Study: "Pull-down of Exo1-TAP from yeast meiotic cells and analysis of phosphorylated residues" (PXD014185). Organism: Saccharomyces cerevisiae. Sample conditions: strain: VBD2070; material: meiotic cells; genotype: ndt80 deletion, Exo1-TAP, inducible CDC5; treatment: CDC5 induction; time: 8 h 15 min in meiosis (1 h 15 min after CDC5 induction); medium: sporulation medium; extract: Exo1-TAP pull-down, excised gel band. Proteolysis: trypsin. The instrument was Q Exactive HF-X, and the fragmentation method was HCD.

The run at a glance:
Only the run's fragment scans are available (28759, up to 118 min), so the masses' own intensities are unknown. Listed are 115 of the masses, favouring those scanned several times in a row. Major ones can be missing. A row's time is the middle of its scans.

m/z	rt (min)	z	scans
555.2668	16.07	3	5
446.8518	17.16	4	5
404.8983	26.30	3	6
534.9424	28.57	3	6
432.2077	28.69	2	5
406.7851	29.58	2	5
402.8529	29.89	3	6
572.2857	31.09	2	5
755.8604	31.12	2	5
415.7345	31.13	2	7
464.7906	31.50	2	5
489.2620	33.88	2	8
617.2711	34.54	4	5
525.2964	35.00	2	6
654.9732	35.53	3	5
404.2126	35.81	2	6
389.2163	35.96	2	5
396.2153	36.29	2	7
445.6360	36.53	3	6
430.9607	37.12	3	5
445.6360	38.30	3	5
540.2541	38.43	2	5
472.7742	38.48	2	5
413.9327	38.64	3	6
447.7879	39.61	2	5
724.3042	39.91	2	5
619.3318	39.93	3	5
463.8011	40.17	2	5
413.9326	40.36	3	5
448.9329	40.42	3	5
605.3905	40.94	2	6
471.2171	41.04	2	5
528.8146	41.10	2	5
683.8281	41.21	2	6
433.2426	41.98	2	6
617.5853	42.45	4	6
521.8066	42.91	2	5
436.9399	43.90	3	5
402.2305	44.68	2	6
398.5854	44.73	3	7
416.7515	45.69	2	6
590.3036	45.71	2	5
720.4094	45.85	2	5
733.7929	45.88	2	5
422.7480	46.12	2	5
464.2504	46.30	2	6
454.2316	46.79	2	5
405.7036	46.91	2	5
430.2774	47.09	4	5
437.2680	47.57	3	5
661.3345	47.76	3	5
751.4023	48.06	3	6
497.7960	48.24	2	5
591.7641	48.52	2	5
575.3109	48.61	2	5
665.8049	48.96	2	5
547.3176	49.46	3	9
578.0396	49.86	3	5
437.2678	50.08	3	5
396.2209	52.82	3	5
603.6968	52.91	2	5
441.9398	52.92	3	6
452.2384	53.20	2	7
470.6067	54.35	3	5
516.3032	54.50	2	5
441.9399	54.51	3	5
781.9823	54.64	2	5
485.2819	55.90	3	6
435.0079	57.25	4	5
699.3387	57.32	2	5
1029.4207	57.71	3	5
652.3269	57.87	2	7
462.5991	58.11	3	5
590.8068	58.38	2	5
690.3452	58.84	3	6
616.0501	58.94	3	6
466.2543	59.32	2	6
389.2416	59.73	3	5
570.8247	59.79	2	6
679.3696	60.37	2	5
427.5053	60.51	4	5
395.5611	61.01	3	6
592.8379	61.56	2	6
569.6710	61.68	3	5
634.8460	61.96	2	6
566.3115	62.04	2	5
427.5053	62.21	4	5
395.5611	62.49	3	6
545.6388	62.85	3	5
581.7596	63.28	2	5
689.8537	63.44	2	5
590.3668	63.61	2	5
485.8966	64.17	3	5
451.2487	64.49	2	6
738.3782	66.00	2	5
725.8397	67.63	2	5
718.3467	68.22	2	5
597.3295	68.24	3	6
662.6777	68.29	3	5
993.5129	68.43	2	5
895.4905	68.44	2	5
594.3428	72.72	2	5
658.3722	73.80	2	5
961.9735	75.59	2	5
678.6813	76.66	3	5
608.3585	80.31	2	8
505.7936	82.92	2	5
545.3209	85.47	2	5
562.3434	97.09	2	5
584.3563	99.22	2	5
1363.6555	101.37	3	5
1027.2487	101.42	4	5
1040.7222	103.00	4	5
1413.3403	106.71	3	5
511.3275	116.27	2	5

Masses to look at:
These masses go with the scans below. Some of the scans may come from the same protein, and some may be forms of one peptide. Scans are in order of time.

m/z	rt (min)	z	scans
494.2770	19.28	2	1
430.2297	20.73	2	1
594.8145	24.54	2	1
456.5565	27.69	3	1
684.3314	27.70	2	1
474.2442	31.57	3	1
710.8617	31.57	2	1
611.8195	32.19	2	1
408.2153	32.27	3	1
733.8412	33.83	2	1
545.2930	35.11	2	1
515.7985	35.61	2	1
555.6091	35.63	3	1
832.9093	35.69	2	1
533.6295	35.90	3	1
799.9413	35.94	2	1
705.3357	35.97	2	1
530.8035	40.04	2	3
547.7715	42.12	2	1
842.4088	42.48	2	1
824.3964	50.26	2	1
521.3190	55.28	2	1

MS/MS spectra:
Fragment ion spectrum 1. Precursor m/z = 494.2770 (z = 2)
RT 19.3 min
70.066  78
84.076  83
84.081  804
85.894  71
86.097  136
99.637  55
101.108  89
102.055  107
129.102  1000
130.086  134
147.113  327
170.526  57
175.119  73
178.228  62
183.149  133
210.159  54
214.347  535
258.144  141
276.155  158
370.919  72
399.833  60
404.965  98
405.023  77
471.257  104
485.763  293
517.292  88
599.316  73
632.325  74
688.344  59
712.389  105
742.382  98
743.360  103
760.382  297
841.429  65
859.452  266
Fragment annotation: 147.113 = y1 +K, 276.155 = y2 +E, 517.292 = y4 +QL, 632.325 = y5 +D, 760.382 = y6 +Q, 859.452 = y7 +V, 471.257 = b4, 599.316 = b5 +Q, 129.102 = y1-H2O, 130.086 = y1-NH3, 258.144 = y2-H2O, 743.360 = y6-NH3, 210.159 = b2-H2O, 101.108 = a1, 485.763 = parent-NH3^2+, 84.081 = imm K-NH3, 86.097 = imm L/I, 102.055 = imm E
Candidate: KVQDQLEK
Probability: 0.99
Source protein: Synaptonemal complex protein ZIP1 (ZIP1, P31111)

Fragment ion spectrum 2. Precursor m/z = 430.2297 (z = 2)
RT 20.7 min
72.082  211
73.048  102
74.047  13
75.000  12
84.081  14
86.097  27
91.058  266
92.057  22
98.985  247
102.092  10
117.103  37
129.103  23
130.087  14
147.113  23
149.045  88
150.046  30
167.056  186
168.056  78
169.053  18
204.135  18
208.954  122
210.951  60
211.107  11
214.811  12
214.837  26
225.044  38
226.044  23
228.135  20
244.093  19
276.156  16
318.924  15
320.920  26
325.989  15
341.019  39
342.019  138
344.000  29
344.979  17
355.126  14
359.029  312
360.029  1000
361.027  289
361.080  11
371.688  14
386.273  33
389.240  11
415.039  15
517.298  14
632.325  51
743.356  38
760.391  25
Relative to scan 1, the neutral mass is about 128.09 Da lighter. The peaks in common include scan 1's y1, y2, y4, y5 and y6.
Fragment annotation: 147.113 = y1 +K, 276.156 = y2 +E, 389.240 = y3 +L, 517.298 = y4 +Q, 632.325 = y5 +D, 760.391 = y6 +Q, 228.135 = b2 +VQ, 129.103 = y1-H2O, 130.087 = y1-NH3, 743.356 = y6-NH3, 371.688 = y6-H2O^2+, 211.107 = b2-NH3, 72.082 = imm V, 84.081 = imm K-NH3, 86.097 = imm L/I
Candidate: VQDQLEK
Probability: 0.90
Source protein: Synaptonemal complex protein ZIP1 (ZIP1, P31111)

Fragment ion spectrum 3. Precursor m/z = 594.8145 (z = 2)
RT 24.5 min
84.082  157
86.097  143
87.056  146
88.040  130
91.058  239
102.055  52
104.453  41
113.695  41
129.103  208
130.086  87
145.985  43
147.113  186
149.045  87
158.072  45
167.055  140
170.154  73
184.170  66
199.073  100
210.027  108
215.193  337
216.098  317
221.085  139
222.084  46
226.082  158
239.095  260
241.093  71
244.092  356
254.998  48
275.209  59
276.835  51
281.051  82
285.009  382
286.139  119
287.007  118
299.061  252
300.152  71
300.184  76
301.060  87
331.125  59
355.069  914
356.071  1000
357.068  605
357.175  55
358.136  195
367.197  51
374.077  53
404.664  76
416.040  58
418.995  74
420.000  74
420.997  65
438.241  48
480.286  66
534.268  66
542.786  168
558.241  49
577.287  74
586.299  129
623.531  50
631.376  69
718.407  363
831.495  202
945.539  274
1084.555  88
Fragment annotation: 147.113 = y1 +K, 275.209 = y2 +K, 631.376 = y5 +NEL, 718.407 = y6 +S, 831.495 = y7 +L, 945.539 = y8 +N, 244.092 = b2 +NE, 358.136 = b3 +N, 129.103 = y1-H2O, 130.086 = y1-NH3, 226.082 = b2-H2O, 87.056 = a1, 216.098 = a2, 586.299 = parent-NH3^2+, 331.125 = int. SNE, 357.175 = int. ENL, 84.082 = imm K-NH3, 86.097 = imm L/I, 102.055 = imm E
Candidate: NENLSNELKK
Probability: 0.99
Source protein: Synaptonemal complex protein ZIP1 (ZIP1, P31111)

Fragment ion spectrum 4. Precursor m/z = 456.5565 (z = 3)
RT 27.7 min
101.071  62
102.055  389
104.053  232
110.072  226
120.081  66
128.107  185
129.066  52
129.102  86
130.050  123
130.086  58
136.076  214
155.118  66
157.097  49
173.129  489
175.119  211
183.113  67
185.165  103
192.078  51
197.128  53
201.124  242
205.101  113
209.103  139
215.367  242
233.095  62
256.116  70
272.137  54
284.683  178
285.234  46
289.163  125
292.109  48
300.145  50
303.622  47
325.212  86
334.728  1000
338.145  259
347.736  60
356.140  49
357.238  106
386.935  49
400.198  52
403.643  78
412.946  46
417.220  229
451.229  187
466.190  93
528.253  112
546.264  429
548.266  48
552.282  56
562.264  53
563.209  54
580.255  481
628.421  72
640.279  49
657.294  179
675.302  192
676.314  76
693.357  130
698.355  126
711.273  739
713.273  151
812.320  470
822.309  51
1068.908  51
Fragment annotation: 175.119 = y1 +R, 289.163 = y2 +N, 417.220 = y3 +Q, 546.264 = y4 +E, 675.302 = y5 +E, 209.103 = b2 +AH, 338.145 = b3 +E, 451.229 = b4 +L, 693.357 = b6 +EL, 272.137 = y2-NH3, 400.198 = y3-NH3, 528.253 = y4-H2O, 657.294 = y5-H2O, 562.264 = b5-H2O, 101.071 = imm Q, 102.055 = imm E, 110.072 = imm H
Candidate: AHELELEEQNR
Probability: 0.99
Source protein: Synaptonemal complex protein ZIP1 (ZIP1, P31111)

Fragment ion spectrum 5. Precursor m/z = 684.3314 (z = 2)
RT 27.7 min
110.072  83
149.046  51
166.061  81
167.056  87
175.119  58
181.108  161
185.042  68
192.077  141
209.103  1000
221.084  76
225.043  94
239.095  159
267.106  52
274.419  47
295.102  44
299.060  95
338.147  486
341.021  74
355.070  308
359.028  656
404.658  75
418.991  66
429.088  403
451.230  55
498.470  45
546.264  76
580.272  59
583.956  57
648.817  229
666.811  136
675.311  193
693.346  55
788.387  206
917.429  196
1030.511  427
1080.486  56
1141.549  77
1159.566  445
Same neutral mass as scan 4, in a different charge state and at about the same time. Shared peaks include that scan's b2, b3, b4, b6, y1, y4 and y5.
Fragment annotation: 175.119 = y1 +R, 546.264 = y4 +EQN, 675.311 = y5 +E, 788.387 = y6 +L, 917.429 = y7 +E, 1030.511 = y8 +L, 1159.566 = y9 +E, 648.817 = y10^2+ +H, 209.103 = b2 +AH, 338.147 = b3 +E, 451.230 = b4 +L, 580.272 = b5 +E, 693.346 = b6 +L, 1141.549 = y9-H2O, 181.108 = a2, 267.106 = int. HE, 110.072 = imm H
Candidate: AHELELEEQNR
Probability: 0.99
Source protein: Synaptonemal complex protein ZIP1 (ZIP1, P31111)

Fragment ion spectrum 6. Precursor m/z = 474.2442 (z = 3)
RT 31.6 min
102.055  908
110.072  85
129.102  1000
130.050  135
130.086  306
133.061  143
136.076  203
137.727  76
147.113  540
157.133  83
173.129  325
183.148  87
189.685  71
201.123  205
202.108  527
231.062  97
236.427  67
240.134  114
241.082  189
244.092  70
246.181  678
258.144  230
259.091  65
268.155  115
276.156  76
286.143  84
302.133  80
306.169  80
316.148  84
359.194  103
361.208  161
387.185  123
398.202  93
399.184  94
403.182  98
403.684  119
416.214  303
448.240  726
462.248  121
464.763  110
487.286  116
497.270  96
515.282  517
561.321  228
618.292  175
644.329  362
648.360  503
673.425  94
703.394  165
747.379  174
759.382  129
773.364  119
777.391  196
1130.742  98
Fragment annotation: 147.113 = y1 +K, 246.181 = y2 +V, 361.208 = y3 +D, 448.240 = y4 +S, 561.321 = y5 +L, 648.360 = y6 +S, 777.391 = y7 +E, 258.144 = b2 +KE, 359.194 = b3 +T, 416.214 = b4 +G, 515.282 = b5 +V, 644.329 = b6 +E, 773.364 = b7 +E, 387.185 = b7^2+, 129.102 = y1-H2O, 130.086 = y1-NH3, 759.382 = y7-H2O, 240.134 = b2-H2O, 398.202 = b4-H2O, 399.184 = b4-NH3, 497.270 = b5-H2O, 487.286 = a5, 173.129 = int. SL-CO, 201.123 = int. SL, 241.082 = int. EE-H2O, 259.091 = int. EE, 302.133 = int. SDV, 316.148 = int. LSD, 403.182 = int. SLSD, 102.055 = imm E
Candidate: KETGVEESLSDVK
Probability: 0.99
Source protein: Synaptonemal complex protein ZIP1 (ZIP1, P31111)

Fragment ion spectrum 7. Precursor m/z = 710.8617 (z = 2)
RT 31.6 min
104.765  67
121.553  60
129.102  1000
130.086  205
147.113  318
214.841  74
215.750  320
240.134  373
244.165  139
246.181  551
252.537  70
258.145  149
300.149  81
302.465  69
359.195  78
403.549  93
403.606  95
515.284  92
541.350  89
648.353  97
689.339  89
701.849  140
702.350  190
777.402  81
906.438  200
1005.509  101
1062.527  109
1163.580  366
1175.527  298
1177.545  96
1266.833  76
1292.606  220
Same neutral mass as scan 6, at another charge and at about the same time. Recurring here: that scan's b2, b3, b5, y1, y2, y6 and y7.
Fragment annotation: 147.113 = y1 +K, 246.181 = y2 +V, 648.353 = y6, 777.402 = y7 +E, 906.438 = y8 +E, 1005.509 = y9 +V, 1062.527 = y10 +G, 1163.580 = y11 +T, 1292.606 = y12 +E, 258.145 = b2 +KE, 359.195 = b3 +T, 515.284 = b5 +GV, 1175.527 = b11, 129.102 = y1-H2O, 130.086 = y1-NH3, 240.134 = b2-H2O, 701.849 = parent-H2O^2+, 702.350 = parent-NH3^2+
Candidate: KETGVEESLSDVK
Probability: 0.99
Source protein: Synaptonemal complex protein ZIP1 (ZIP1, P31111)

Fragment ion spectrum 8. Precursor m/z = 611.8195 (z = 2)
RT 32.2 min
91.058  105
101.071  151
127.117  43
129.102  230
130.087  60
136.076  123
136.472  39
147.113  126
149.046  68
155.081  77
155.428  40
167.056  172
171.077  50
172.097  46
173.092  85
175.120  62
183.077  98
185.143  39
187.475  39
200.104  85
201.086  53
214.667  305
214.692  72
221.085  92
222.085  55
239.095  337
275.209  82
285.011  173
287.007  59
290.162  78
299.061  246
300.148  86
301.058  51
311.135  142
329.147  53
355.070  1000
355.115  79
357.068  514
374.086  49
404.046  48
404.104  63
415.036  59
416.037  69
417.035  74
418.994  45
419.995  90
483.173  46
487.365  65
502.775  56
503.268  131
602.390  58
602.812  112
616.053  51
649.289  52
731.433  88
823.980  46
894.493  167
Fragment annotation: 147.113 = y1 +K, 275.209 = y2 +K, 487.365 = y4 +LV, 602.390 = y5 +D, 731.433 = y6 +E, 894.493 = y7 +Y, 201.086 = b2 +EA, 329.147 = b3 +Q, 129.102 = y1-H2O, 130.087 = y1-NH3, 502.775 = y8-H2O^2+, 503.268 = y8-NH3^2+, 183.077 = b2-H2O, 311.135 = b3-H2O, 173.092 = a2, 602.812 = parent-H2O^2+, 101.071 = imm Q, 136.076 = imm Y
Candidate: EAQYEDLVKK
Probability: 0.99
Source protein: Synaptonemal complex protein ZIP1 (ZIP1, P31111)

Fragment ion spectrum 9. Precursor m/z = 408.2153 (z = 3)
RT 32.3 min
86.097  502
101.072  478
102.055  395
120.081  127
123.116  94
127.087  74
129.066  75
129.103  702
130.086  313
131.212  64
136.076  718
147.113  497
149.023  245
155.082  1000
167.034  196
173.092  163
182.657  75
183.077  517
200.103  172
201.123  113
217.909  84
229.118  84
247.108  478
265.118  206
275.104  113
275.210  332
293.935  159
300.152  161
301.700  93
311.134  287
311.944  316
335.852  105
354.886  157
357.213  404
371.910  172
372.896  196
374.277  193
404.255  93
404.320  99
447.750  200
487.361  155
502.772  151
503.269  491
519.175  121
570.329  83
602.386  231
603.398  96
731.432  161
The same neutral mass as scan 8, in a different charge state and at about the same time. Recurring here: that scan's y1, y2, y4, y5 and y6.
Fragment annotation: 147.113 = y1 +K, 275.210 = y2 +K, 374.277 = y3 +V, 487.361 = y4 +L, 602.386 = y5 +D, 301.700 = y5^2+, 731.432 = y6 +E, 447.750 = y7^2+ +Y, 129.103 = y1-H2O, 130.086 = y1-NH3, 357.213 = y6-H2O^2+, 502.772 = y8-H2O^2+, 503.269 = y8-NH3^2+, 183.077 = b2-H2O, 311.134 = b3-H2O, 102.055 = a1, 173.092 = a2, 200.103 = int. AQ, 201.123 = int. DL-CO, 229.118 = int. DL, 86.097 = imm L/I, 101.072 = imm Q, 136.076 = imm Y
Candidate: EAQYEDLVKK
Probability: 0.99
Source protein: Synaptonemal complex protein ZIP1 (ZIP1, P31111)

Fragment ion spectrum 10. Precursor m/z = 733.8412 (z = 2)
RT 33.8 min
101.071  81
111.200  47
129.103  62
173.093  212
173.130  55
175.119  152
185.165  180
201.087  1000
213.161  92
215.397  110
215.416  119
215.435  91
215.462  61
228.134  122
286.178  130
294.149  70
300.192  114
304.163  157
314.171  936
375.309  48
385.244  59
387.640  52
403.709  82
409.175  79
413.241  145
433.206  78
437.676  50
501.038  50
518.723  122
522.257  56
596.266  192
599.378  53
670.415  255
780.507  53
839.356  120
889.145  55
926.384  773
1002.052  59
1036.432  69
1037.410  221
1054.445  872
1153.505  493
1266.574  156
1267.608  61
Fragment annotation: 175.119 = y1 +R, 304.163 = y2 +E, 433.206 = y3 +E, 596.266 = y4 +Y, 839.356 = y6 +NE, 926.384 = y7 +S, 1054.445 = y8 +Q, 1153.505 = y9 +V, 201.087 = b2 +AE, 314.171 = b3 +I, 413.241 = b4 +V, 1036.432 = y8-H2O, 1037.410 = y8-NH3, 518.723 = y8-H2O^2+, 173.093 = a2, 286.178 = a3, 385.244 = a4, 185.165 = int. IV-CO, 213.161 = int. IV, 228.134 = int. VQ, 101.071 = imm Q
Candidate: AEIVQSNEYEER
Probability: 0.99
Source protein: Synaptonemal complex protein ZIP1 (ZIP1, P31111)

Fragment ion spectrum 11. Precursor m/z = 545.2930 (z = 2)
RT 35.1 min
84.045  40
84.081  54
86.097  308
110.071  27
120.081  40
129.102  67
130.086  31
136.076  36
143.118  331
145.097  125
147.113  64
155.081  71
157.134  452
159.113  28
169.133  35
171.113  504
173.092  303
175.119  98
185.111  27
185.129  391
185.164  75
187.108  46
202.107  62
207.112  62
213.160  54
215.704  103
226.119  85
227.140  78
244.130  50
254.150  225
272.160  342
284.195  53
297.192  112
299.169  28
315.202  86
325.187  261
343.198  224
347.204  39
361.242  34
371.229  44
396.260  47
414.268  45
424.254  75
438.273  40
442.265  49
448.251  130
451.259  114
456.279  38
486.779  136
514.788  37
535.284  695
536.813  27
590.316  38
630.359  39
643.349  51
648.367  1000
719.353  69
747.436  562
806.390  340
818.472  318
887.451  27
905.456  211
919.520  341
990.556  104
Fragment annotation: 147.113 = y1 +K, 361.242 = y3 +TL, 590.316 = y5 +ND, 719.353 = y6 +E, 806.390 = y7 +S, 905.456 = y8 +V, 185.129 = b2 +AL, 284.195 = b3 +V, 371.229 = b4 +S, 129.102 = y1-H2O, 130.086 = y1-NH3, 887.451 = y8-H2O, 157.134 = a2, 84.045 = imm E-H2O, 84.081 = imm K-NH3, 86.097 = imm L/I
Candidate: ALVSENDTLK
Probability: 0.90
Source protein: Synaptonemal complex protein ZIP1 (ZIP1, P31111)

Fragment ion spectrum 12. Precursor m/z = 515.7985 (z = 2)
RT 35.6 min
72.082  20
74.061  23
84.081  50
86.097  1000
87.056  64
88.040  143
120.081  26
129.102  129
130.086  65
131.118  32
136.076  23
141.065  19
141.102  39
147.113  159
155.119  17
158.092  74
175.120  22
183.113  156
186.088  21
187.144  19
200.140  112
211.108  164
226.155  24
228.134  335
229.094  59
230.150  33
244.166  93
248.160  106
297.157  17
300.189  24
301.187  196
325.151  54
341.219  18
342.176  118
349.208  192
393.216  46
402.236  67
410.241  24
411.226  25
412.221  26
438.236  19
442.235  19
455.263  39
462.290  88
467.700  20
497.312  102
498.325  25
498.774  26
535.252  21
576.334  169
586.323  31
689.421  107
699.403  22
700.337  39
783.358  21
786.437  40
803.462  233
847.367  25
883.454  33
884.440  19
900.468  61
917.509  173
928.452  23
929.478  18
Fragment annotation: 147.113 = y1 +K, 248.160 = y2 +T, 349.208 = y3 +T, 462.290 = y4 +I, 576.334 = y5 +N, 689.421 = y6 +L, 803.462 = y7 +N, 402.236 = y7^2+, 917.509 = y8 +N, 228.134 = b2 +LN, 342.176 = b3 +N, 455.263 = b4 +L, 129.102 = y1-H2O, 130.086 = y1-NH3, 230.150 = y2-H2O, 786.437 = y7-NH3, 900.468 = y8-NH3, 211.108 = b2-NH3, 325.151 = b3-NH3, 438.236 = b4-NH3, 200.140 = a2, 229.094 = int. NN, 341.219 = int. LNI, 74.061 = imm T, 84.081 = imm K-NH3, 86.097 = imm L/I, 87.056 = imm N
Candidate: LNNLNITTK
Probability: 0.99
Source protein: Synaptonemal complex protein ZIP1 (ZIP1, P31111)

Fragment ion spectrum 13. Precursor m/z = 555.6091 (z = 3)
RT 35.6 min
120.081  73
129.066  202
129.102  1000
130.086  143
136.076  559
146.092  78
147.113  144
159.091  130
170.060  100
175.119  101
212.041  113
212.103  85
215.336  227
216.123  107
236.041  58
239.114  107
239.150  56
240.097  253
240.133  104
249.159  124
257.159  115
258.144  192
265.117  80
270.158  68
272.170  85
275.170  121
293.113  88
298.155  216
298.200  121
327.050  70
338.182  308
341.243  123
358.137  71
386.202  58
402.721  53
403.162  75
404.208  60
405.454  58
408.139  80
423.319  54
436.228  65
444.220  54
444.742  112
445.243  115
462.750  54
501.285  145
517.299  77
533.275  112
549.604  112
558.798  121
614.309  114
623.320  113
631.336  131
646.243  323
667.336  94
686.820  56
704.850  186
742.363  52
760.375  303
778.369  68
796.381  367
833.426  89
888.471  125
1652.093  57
Fragment annotation: 147.113 = y1 +K, 275.170 = y2 +Q, 404.208 = y3 +E, 517.299 = y4 +L, 631.336 = y5 +N, 760.375 = y6 +E, 888.471 = y7 +K, 444.742 = y7^2+, 501.285 = y8^2+ +I, 558.798 = y9^2+ +D, 623.320 = y10^2+ +E, 704.850 = y11^2+ +Y, 129.102 = y1-H2O, 130.086 = y1-NH3, 257.159 = y2-H2O, 258.144 = y2-NH3, 386.202 = y3-H2O, 614.309 = y5-NH3, 742.363 = y6-H2O, 436.228 = y7-NH3^2+, 239.114 = b2-H2O, 240.097 = b2-NH3, 403.162 = b3-NH3, 646.243 = b5-H2O, 444.220 = b7-H2O^2+, 686.820 = b11-H2O^2+, 549.604 = parent-H2O^3+, 265.117 = int. YE-CO, 293.113 = int. YE, 408.139 = int. YED, 136.076 = imm Y, 445.243 = y7^2+ isotope
Candidate: QQYEDIKENLEQK
Probability: 0.99
Source protein: Synaptonemal complex protein ZIP1 (ZIP1, P31111)

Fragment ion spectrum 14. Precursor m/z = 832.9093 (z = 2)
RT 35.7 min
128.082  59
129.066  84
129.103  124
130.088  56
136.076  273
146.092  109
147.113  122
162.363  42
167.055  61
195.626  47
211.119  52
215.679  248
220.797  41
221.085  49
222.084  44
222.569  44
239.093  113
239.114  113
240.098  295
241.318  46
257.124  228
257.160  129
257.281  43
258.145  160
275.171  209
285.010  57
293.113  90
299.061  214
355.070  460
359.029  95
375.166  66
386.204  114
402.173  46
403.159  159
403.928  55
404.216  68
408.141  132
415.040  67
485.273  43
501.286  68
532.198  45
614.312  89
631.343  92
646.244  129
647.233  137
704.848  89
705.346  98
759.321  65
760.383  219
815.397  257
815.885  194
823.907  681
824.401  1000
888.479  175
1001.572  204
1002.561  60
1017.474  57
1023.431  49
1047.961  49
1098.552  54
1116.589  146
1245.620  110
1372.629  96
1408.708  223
The same neutral mass as scan 13, in a different charge state and at about the same time. Recurring here: that scan's y1, y2, y3, y5, y6, y7, y8^2+ and y11^2+.
Fragment annotation: 147.113 = y1 +K, 275.171 = y2 +Q, 404.216 = y3 +E, 631.343 = y5 +NL, 760.383 = y6 +E, 888.479 = y7 +K, 1001.572 = y8 +I, 501.286 = y8^2+, 1116.589 = y9 +D, 1245.620 = y10 +E, 1408.708 = y11 +Y, 704.848 = y11^2+, 257.124 = b2 +QQ, 129.103 = y1-H2O, 130.088 = y1-NH3, 257.160 = y2-H2O, 258.145 = y2-NH3, 386.204 = y3-H2O, 614.312 = y5-NH3, 239.114 = b2-H2O, 240.098 = b2-NH3, 402.173 = b3-H2O, 403.159 = b3-NH3, 532.198 = b4-NH3, 646.244 = b5-H2O, 647.233 = b5-NH3, 759.321 = b6-H2O, 1372.629 = b11-H2O, 823.907 = parent-H2O^2+, 824.401 = parent-NH3^2+, 293.113 = int. YE, 408.141 = int. YED, 485.273 = int. IKEN, 136.076 = imm Y, 705.346 = y11^2+ isotope
Candidate: QQYEDIKENLEQK
Probability: 0.99
Source protein: Synaptonemal complex protein ZIP1 (ZIP1, P31111)

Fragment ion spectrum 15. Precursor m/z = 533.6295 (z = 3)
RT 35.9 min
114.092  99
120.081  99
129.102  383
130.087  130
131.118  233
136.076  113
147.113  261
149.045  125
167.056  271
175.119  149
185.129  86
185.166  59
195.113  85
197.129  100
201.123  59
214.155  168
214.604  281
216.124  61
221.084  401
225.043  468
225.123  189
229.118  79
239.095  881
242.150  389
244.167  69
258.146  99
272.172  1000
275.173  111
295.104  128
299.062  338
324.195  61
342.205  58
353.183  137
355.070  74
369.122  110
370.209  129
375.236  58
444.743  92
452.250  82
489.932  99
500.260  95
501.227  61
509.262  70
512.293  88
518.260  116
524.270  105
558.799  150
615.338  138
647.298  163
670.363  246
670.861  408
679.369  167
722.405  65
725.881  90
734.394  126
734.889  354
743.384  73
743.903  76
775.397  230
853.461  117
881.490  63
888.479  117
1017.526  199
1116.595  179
Fragment annotation: 147.113 = y1 +K, 275.173 = y2 +Q, 518.260 = y4 +NE, 647.298 = y5 +E, 775.397 = y6 +K, 888.479 = y7 +I, 444.743 = y7^2+, 1017.526 = y8 +E, 509.262 = y8^2+, 1116.595 = y9 +V, 558.799 = y9^2+, 615.338 = y10^2+ +L, 679.369 = y11^2+ +Q, 242.150 = b2 +IQ, 370.209 = b3 +Q, 129.102 = y1-H2O, 130.087 = y1-NH3, 258.146 = y2-NH3, 501.227 = y4-NH3, 500.260 = y8-H2O^2+, 670.363 = y11-H2O^2+, 670.861 = y11-NH3^2+, 734.394 = y12-H2O^2+, 734.889 = y12-NH3^2+, 225.123 = b2-NH3, 353.183 = b3-NH3, 214.155 = a2, 201.123 = int. VE-CO, 229.118 = int. VE, 324.195 = int. LVE-H2O, 342.205 = int. LVE
Candidate: IQQLVEIKENEQK
Probability: 0.99
Source protein: Synaptonemal complex protein ZIP1 (ZIP1, P31111)

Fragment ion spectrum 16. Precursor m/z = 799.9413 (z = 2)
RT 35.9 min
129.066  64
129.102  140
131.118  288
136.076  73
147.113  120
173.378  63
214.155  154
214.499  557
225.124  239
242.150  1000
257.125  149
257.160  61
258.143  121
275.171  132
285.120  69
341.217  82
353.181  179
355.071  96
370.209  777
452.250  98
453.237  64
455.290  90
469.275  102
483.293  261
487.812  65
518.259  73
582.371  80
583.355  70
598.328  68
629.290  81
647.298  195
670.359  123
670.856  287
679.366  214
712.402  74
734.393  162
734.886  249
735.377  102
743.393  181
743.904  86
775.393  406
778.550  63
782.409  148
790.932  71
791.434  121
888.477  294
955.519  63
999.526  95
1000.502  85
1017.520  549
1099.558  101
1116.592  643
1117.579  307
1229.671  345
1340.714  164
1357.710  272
The same neutral mass as scan 15, at another charge and at about the same time. The peaks in common include that scan's y2, y4, y5, y6, y7, y8, y9 and y11^2+.
Fragment annotation: 147.113 = y1 +K, 275.171 = y2 +Q, 518.259 = y4 +NE, 647.298 = y5 +E, 775.393 = y6 +K, 888.477 = y7 +I, 1017.520 = y8 +E, 1116.592 = y9 +V, 1229.671 = y10 +L, 1357.710 = y11 +Q, 679.366 = y11^2+, 743.393 = y12^2+ +Q, 242.150 = b2 +IQ, 370.209 = b3 +Q, 483.293 = b4 +L, 598.328 = b10^2+, 129.102 = y1-H2O, 257.160 = y2-H2O, 258.143 = y2-NH3, 629.290 = y5-H2O, 999.526 = y8-H2O, 1000.502 = y8-NH3, 1099.558 = y9-NH3, 1340.714 = y11-NH3, 670.359 = y11-H2O^2+, 670.856 = y11-NH3^2+, 734.393 = y12-H2O^2+, 734.886 = y12-NH3^2+, 225.124 = b2-NH3, 353.181 = b3-NH3, 214.155 = a2, 790.932 = parent-H2O^2+, 791.434 = parent-NH3^2+, 257.125 = int. QQ, 341.217 = int. QLV, 455.290 = int. LVEI, 469.275 = int. QQLV
Candidate: IQQLVEIKENEQK
Probability: 0.99
Source protein: Synaptonemal complex protein ZIP1 (ZIP1, P31111)

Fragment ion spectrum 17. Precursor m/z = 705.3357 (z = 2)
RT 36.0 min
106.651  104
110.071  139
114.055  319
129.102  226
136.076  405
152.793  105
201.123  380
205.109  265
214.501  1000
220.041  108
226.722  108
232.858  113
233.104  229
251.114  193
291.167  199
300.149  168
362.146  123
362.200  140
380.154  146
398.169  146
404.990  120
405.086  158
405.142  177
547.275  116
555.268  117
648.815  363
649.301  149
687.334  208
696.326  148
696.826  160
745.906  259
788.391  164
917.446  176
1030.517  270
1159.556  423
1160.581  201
Relative to scan 5, this peptide measures about 42.01 Da heavier. Shared peaks include that scan's y6, y7, y8, y9 and y10^2+. Shifted by that mass: that scan's b2 to 251.114, b3 to 380.154.
Fragment annotation: 788.391 = y6, 917.446 = y7 +E, 1030.517 = y8 +L, 1159.556 = y9 +E, 648.815 = y10^2+ +H, 114.055 = b1 +(+42.01)-A, 251.114 = b2 +H, 380.154 = b3 +E, 233.104 = b2-H2O, 362.146 = b3-H2O, 696.326 = parent-H2O^2+, 696.826 = parent-NH3^2+, 110.071 = imm H
Candidate: (+42.01)-AHELELEEQNR
Probability: 0.70
Other candidates: another sequence or form (prob. 0.30)
Source protein: Synaptonemal complex protein ZIP1 (ZIP1, P31111), if the peptide is right

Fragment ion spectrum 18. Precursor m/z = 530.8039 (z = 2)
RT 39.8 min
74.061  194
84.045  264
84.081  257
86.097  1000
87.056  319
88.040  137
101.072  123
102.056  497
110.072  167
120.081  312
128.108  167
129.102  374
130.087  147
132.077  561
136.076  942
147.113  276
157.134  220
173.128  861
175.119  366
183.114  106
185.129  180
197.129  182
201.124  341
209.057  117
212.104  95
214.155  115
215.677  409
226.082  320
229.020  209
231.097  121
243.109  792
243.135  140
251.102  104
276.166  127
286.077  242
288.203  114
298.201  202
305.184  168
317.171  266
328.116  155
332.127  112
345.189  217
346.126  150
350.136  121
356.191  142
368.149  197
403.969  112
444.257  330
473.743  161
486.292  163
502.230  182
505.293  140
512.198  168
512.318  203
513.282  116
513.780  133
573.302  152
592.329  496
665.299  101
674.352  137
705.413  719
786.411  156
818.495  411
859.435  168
Fragment annotation: 147.113 = y1 +K, 305.184 = y3 +GT, 505.293 = y5 +SL, 592.329 = y6 +S, 705.413 = y7 +I, 818.495 = y8 +I, 243.109 = b2 +NQ, 356.191 = b3 +I, 129.102 = y1-H2O, 130.087 = y1-NH3, 226.082 = b2-NH3, 87.056 = a1, 74.061 = imm T, 84.045 = imm Q-NH3, 84.081 = imm K-NH3, 86.097 = imm L/I, 101.072 = imm Q
Candidate: NQIISSLGTK
Probability: 0.99
Source protein: Synaptonemal complex protein ZIP1 (ZIP1, P31111)

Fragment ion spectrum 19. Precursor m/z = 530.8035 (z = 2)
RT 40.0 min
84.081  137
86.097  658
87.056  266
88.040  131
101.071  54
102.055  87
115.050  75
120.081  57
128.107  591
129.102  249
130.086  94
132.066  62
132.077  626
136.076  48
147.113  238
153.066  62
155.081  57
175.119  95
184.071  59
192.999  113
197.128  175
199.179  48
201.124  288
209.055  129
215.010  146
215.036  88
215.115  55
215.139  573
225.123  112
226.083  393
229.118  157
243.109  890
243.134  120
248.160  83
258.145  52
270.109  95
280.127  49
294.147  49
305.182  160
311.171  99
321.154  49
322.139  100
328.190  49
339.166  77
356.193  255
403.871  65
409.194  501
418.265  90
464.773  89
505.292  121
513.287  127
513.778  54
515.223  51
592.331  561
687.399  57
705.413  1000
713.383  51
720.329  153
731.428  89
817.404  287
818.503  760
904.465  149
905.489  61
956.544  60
The same precursor as scan 18 and at about the same time. Shared peaks include that scan's b2, b3, y1, y3, y5, y6, y7 and y8.
Fragment annotation: 147.113 = y1 +K, 248.160 = y2 +T, 305.182 = y3 +G, 418.265 = y4 +L, 505.292 = y5 +S, 592.331 = y6 +S, 705.413 = y7 +I, 818.503 = y8 +I, 243.109 = b2 +NQ, 356.193 = b3 +I, 129.102 = y1-H2O, 130.086 = y1-NH3, 687.399 = y7-H2O, 464.773 = y9-H2O^2+, 226.083 = b2-NH3, 339.166 = b3-NH3, 87.056 = a1, 215.115 = a2, 201.124 = int. IS, 258.145 = int. SLG, 84.081 = imm K-NH3, 86.097 = imm L/I, 101.071 = imm Q
Candidate: NQIISSLGTK
Probability: 0.99
Source protein: Synaptonemal complex protein ZIP1 (ZIP1, P31111)

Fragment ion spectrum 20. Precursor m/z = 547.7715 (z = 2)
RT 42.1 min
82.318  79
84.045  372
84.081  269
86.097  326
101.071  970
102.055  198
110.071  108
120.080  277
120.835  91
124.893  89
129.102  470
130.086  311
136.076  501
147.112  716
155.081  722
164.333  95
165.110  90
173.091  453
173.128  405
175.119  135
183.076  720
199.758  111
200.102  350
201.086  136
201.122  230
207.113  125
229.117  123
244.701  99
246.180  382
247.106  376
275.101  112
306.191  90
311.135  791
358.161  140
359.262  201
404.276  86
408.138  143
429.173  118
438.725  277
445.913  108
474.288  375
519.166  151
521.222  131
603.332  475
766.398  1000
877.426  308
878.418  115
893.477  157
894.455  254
Compared with scan 9, the neutral mass is about 128.10 Da lighter. Shared peaks include that scan's y1. Shifted by that mass: that scan's y3 to 246.180 (y2 here), y4 to 359.262 (y3 here), y5 to 474.288 (y4 here), y6 to 603.332 (y5 here).
Fragment annotation: 147.112 = y1 +K, 246.180 = y2 +V, 359.262 = y3 +L, 474.288 = y4 +D, 603.332 = y5 +E, 766.398 = y6 +Y, 894.455 = y7 +Q, 201.086 = b2 +EA, 129.102 = y1-H2O, 130.086 = y1-NH3, 877.426 = y7-NH3, 438.725 = y7-H2O^2+, 183.076 = b2-H2O, 311.135 = b3-H2O, 102.055 = a1, 173.091 = a2, 200.102 = int. AQ, 201.122 = int. DL-CO, 229.117 = int. DL, 358.161 = int. EDL, 408.138 = int. YED, 521.222 = int. YEDL, 84.045 = imm E-H2O, 84.081 = imm K-NH3, 86.097 = imm L/I, 101.071 = imm Q, 136.076 = imm Y
Candidate: EAQYEDLVK
Probability: 0.99
Source protein: Synaptonemal complex protein ZIP1 (ZIP1, P31111)

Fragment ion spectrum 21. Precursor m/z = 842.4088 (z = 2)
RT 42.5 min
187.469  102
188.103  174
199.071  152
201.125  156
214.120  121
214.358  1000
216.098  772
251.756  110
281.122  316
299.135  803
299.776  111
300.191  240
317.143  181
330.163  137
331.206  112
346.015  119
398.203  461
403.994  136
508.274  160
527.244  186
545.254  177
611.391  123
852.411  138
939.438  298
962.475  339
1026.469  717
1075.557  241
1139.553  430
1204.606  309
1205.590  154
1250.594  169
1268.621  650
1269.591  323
Fragment annotation: 508.274 = y4, 852.411 = y7 +NTE, 939.438 = y8 +S, 1026.469 = y9 +S, 1139.553 = y10 +L, 216.098 = b2 +NT, 317.143 = b3 +T, 545.254 = b5 +VE, 962.475 = y9-CH4SO, 1075.557 = y10-CH4SO, 1250.594 = y11-H2O, 199.071 = b2-NH3, 299.135 = b3-H2O, 398.203 = b4-H2O, 527.244 = b5-H2O, 188.103 = a2, 330.163 = int. TVE
Candidate: NTTVELSSNTETM(+15.99)LK
Probability: 0.99
Source protein: Synaptonemal complex protein ZIP1 (ZIP1, P31111)

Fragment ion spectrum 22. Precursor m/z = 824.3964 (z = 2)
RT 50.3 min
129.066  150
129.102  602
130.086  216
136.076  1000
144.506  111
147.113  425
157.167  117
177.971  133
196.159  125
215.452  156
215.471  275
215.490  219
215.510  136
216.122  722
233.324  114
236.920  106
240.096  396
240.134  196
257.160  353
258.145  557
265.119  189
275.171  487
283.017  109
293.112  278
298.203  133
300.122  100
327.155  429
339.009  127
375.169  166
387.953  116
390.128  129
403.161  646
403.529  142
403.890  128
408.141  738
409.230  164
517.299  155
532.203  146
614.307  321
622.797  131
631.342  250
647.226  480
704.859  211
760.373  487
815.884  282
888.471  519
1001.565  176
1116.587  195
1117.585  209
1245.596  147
Relative to scan 14, the neutral mass is about 17.03 Da lighter. Shared peaks include scan 14's y1, y2, y5, y6, y7, y8, y9 and y11^2+. Shifted by that mass: scan 14's b2 to 240.096.
Fragment annotation: 147.113 = y1 +K, 275.171 = y2 +Q, 517.299 = y4 +LE, 631.342 = y5 +N, 760.373 = y6 +E, 888.471 = y7 +K, 1001.565 = y8 +I, 1116.587 = y9 +D, 704.859 = y11^2+ +YE, 240.096 = b2 +(-17.03)-QQ, 403.161 = b3 +Y, 532.203 = b4 +E, 647.226 = b5 +D, 622.797 = b10^2+, 129.102 = y1-H2O, 130.086 = y1-NH3, 257.160 = y2-H2O, 258.145 = y2-NH3, 614.307 = y5-NH3, 375.169 = a3, 815.884 = parent-NH3^2+, 265.119 = int. YE-CO, 293.112 = int. YE, 390.128 = int. YED-H2O, 408.141 = int. YED, 136.076 = imm Y, 1117.585 = y9 isotope
Candidate: (-17.03)-QQYEDIKENLEQK
Probability: 0.99
Source protein: Synaptonemal complex protein ZIP1 (ZIP1, P31111)

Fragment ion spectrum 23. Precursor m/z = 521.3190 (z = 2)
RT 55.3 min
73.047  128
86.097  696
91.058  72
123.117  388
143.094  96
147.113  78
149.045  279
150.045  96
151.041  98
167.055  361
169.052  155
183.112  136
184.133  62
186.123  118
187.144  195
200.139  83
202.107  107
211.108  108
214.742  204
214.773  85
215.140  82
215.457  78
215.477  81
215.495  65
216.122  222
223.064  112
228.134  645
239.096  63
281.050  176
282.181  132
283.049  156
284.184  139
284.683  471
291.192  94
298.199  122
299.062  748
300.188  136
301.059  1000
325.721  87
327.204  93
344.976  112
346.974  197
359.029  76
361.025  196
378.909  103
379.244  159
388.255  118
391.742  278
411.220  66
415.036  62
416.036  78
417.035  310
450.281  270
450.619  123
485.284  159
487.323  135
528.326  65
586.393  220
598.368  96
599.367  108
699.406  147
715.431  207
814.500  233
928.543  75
Fragment annotation: 147.113 = y1 +K, 388.255 = y3 +QL, 487.323 = y4 +V, 586.393 = y5 +V, 715.431 = y6 +E, 814.500 = y7 +V, 928.543 = y8 +N, 228.134 = b2 +LN, 327.204 = b3 +V, 211.108 = b2-NH3, 200.139 = a2, 86.097 = imm L/I
Candidate: LNVEVVQLK
Probability: 0.99
Source protein: Synaptonemal complex protein ZIP1 (ZIP1, P31111)

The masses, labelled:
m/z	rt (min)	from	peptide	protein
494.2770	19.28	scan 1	KVQDQLEK	ZIP1
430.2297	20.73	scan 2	VQDQLEK	ZIP1
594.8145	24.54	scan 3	NENLSNELKK	ZIP1
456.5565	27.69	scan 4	AHELELEEQNR	ZIP1
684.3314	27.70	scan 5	AHELELEEQNR	ZIP1
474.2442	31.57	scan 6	KETGVEESLSDVK	ZIP1
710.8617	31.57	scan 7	KETGVEESLSDVK	ZIP1
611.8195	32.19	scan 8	EAQYEDLVKK	ZIP1
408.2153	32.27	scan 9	EAQYEDLVKK	ZIP1
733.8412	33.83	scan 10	AEIVQSNEYEER	ZIP1
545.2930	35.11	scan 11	ALVSENDTLK	ZIP1
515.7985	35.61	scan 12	LNNLNITTK	ZIP1
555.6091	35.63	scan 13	QQYEDIKENLEQK	ZIP1
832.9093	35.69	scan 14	QQYEDIKENLEQK	ZIP1
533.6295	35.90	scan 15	IQQLVEIKENEQK	ZIP1
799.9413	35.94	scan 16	IQQLVEIKENEQK	ZIP1
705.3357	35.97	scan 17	(+42.01)-AHELELEEQNR (uncertain)	ZIP1, if the peptide is right
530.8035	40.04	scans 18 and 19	NQIISSLGTK	ZIP1
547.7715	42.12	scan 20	EAQYEDLVK	ZIP1
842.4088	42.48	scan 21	NTTVELSSNTETM(+15.99)LK	ZIP1
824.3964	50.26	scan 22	(-17.03)-QQYEDIKENLEQK	ZIP1
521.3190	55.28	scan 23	LNVEVVQLK	ZIP1

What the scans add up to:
- Scans 1, 2, 3, 4, 5, 6, 7, 8, 9, 10, 11, 12, 13, 14, 15, 16, 18, 19, 20, 21, 22 and 23: 15 peptides of Synaptonemal complex protein ZIP1 (ZIP1, P31111). These scans cover residues 389-416, 491-502, 518-537, 559-584, 600-609, 612-624, 643-662 and 671-683 of its 875 residues. Scan 17 may belong here too.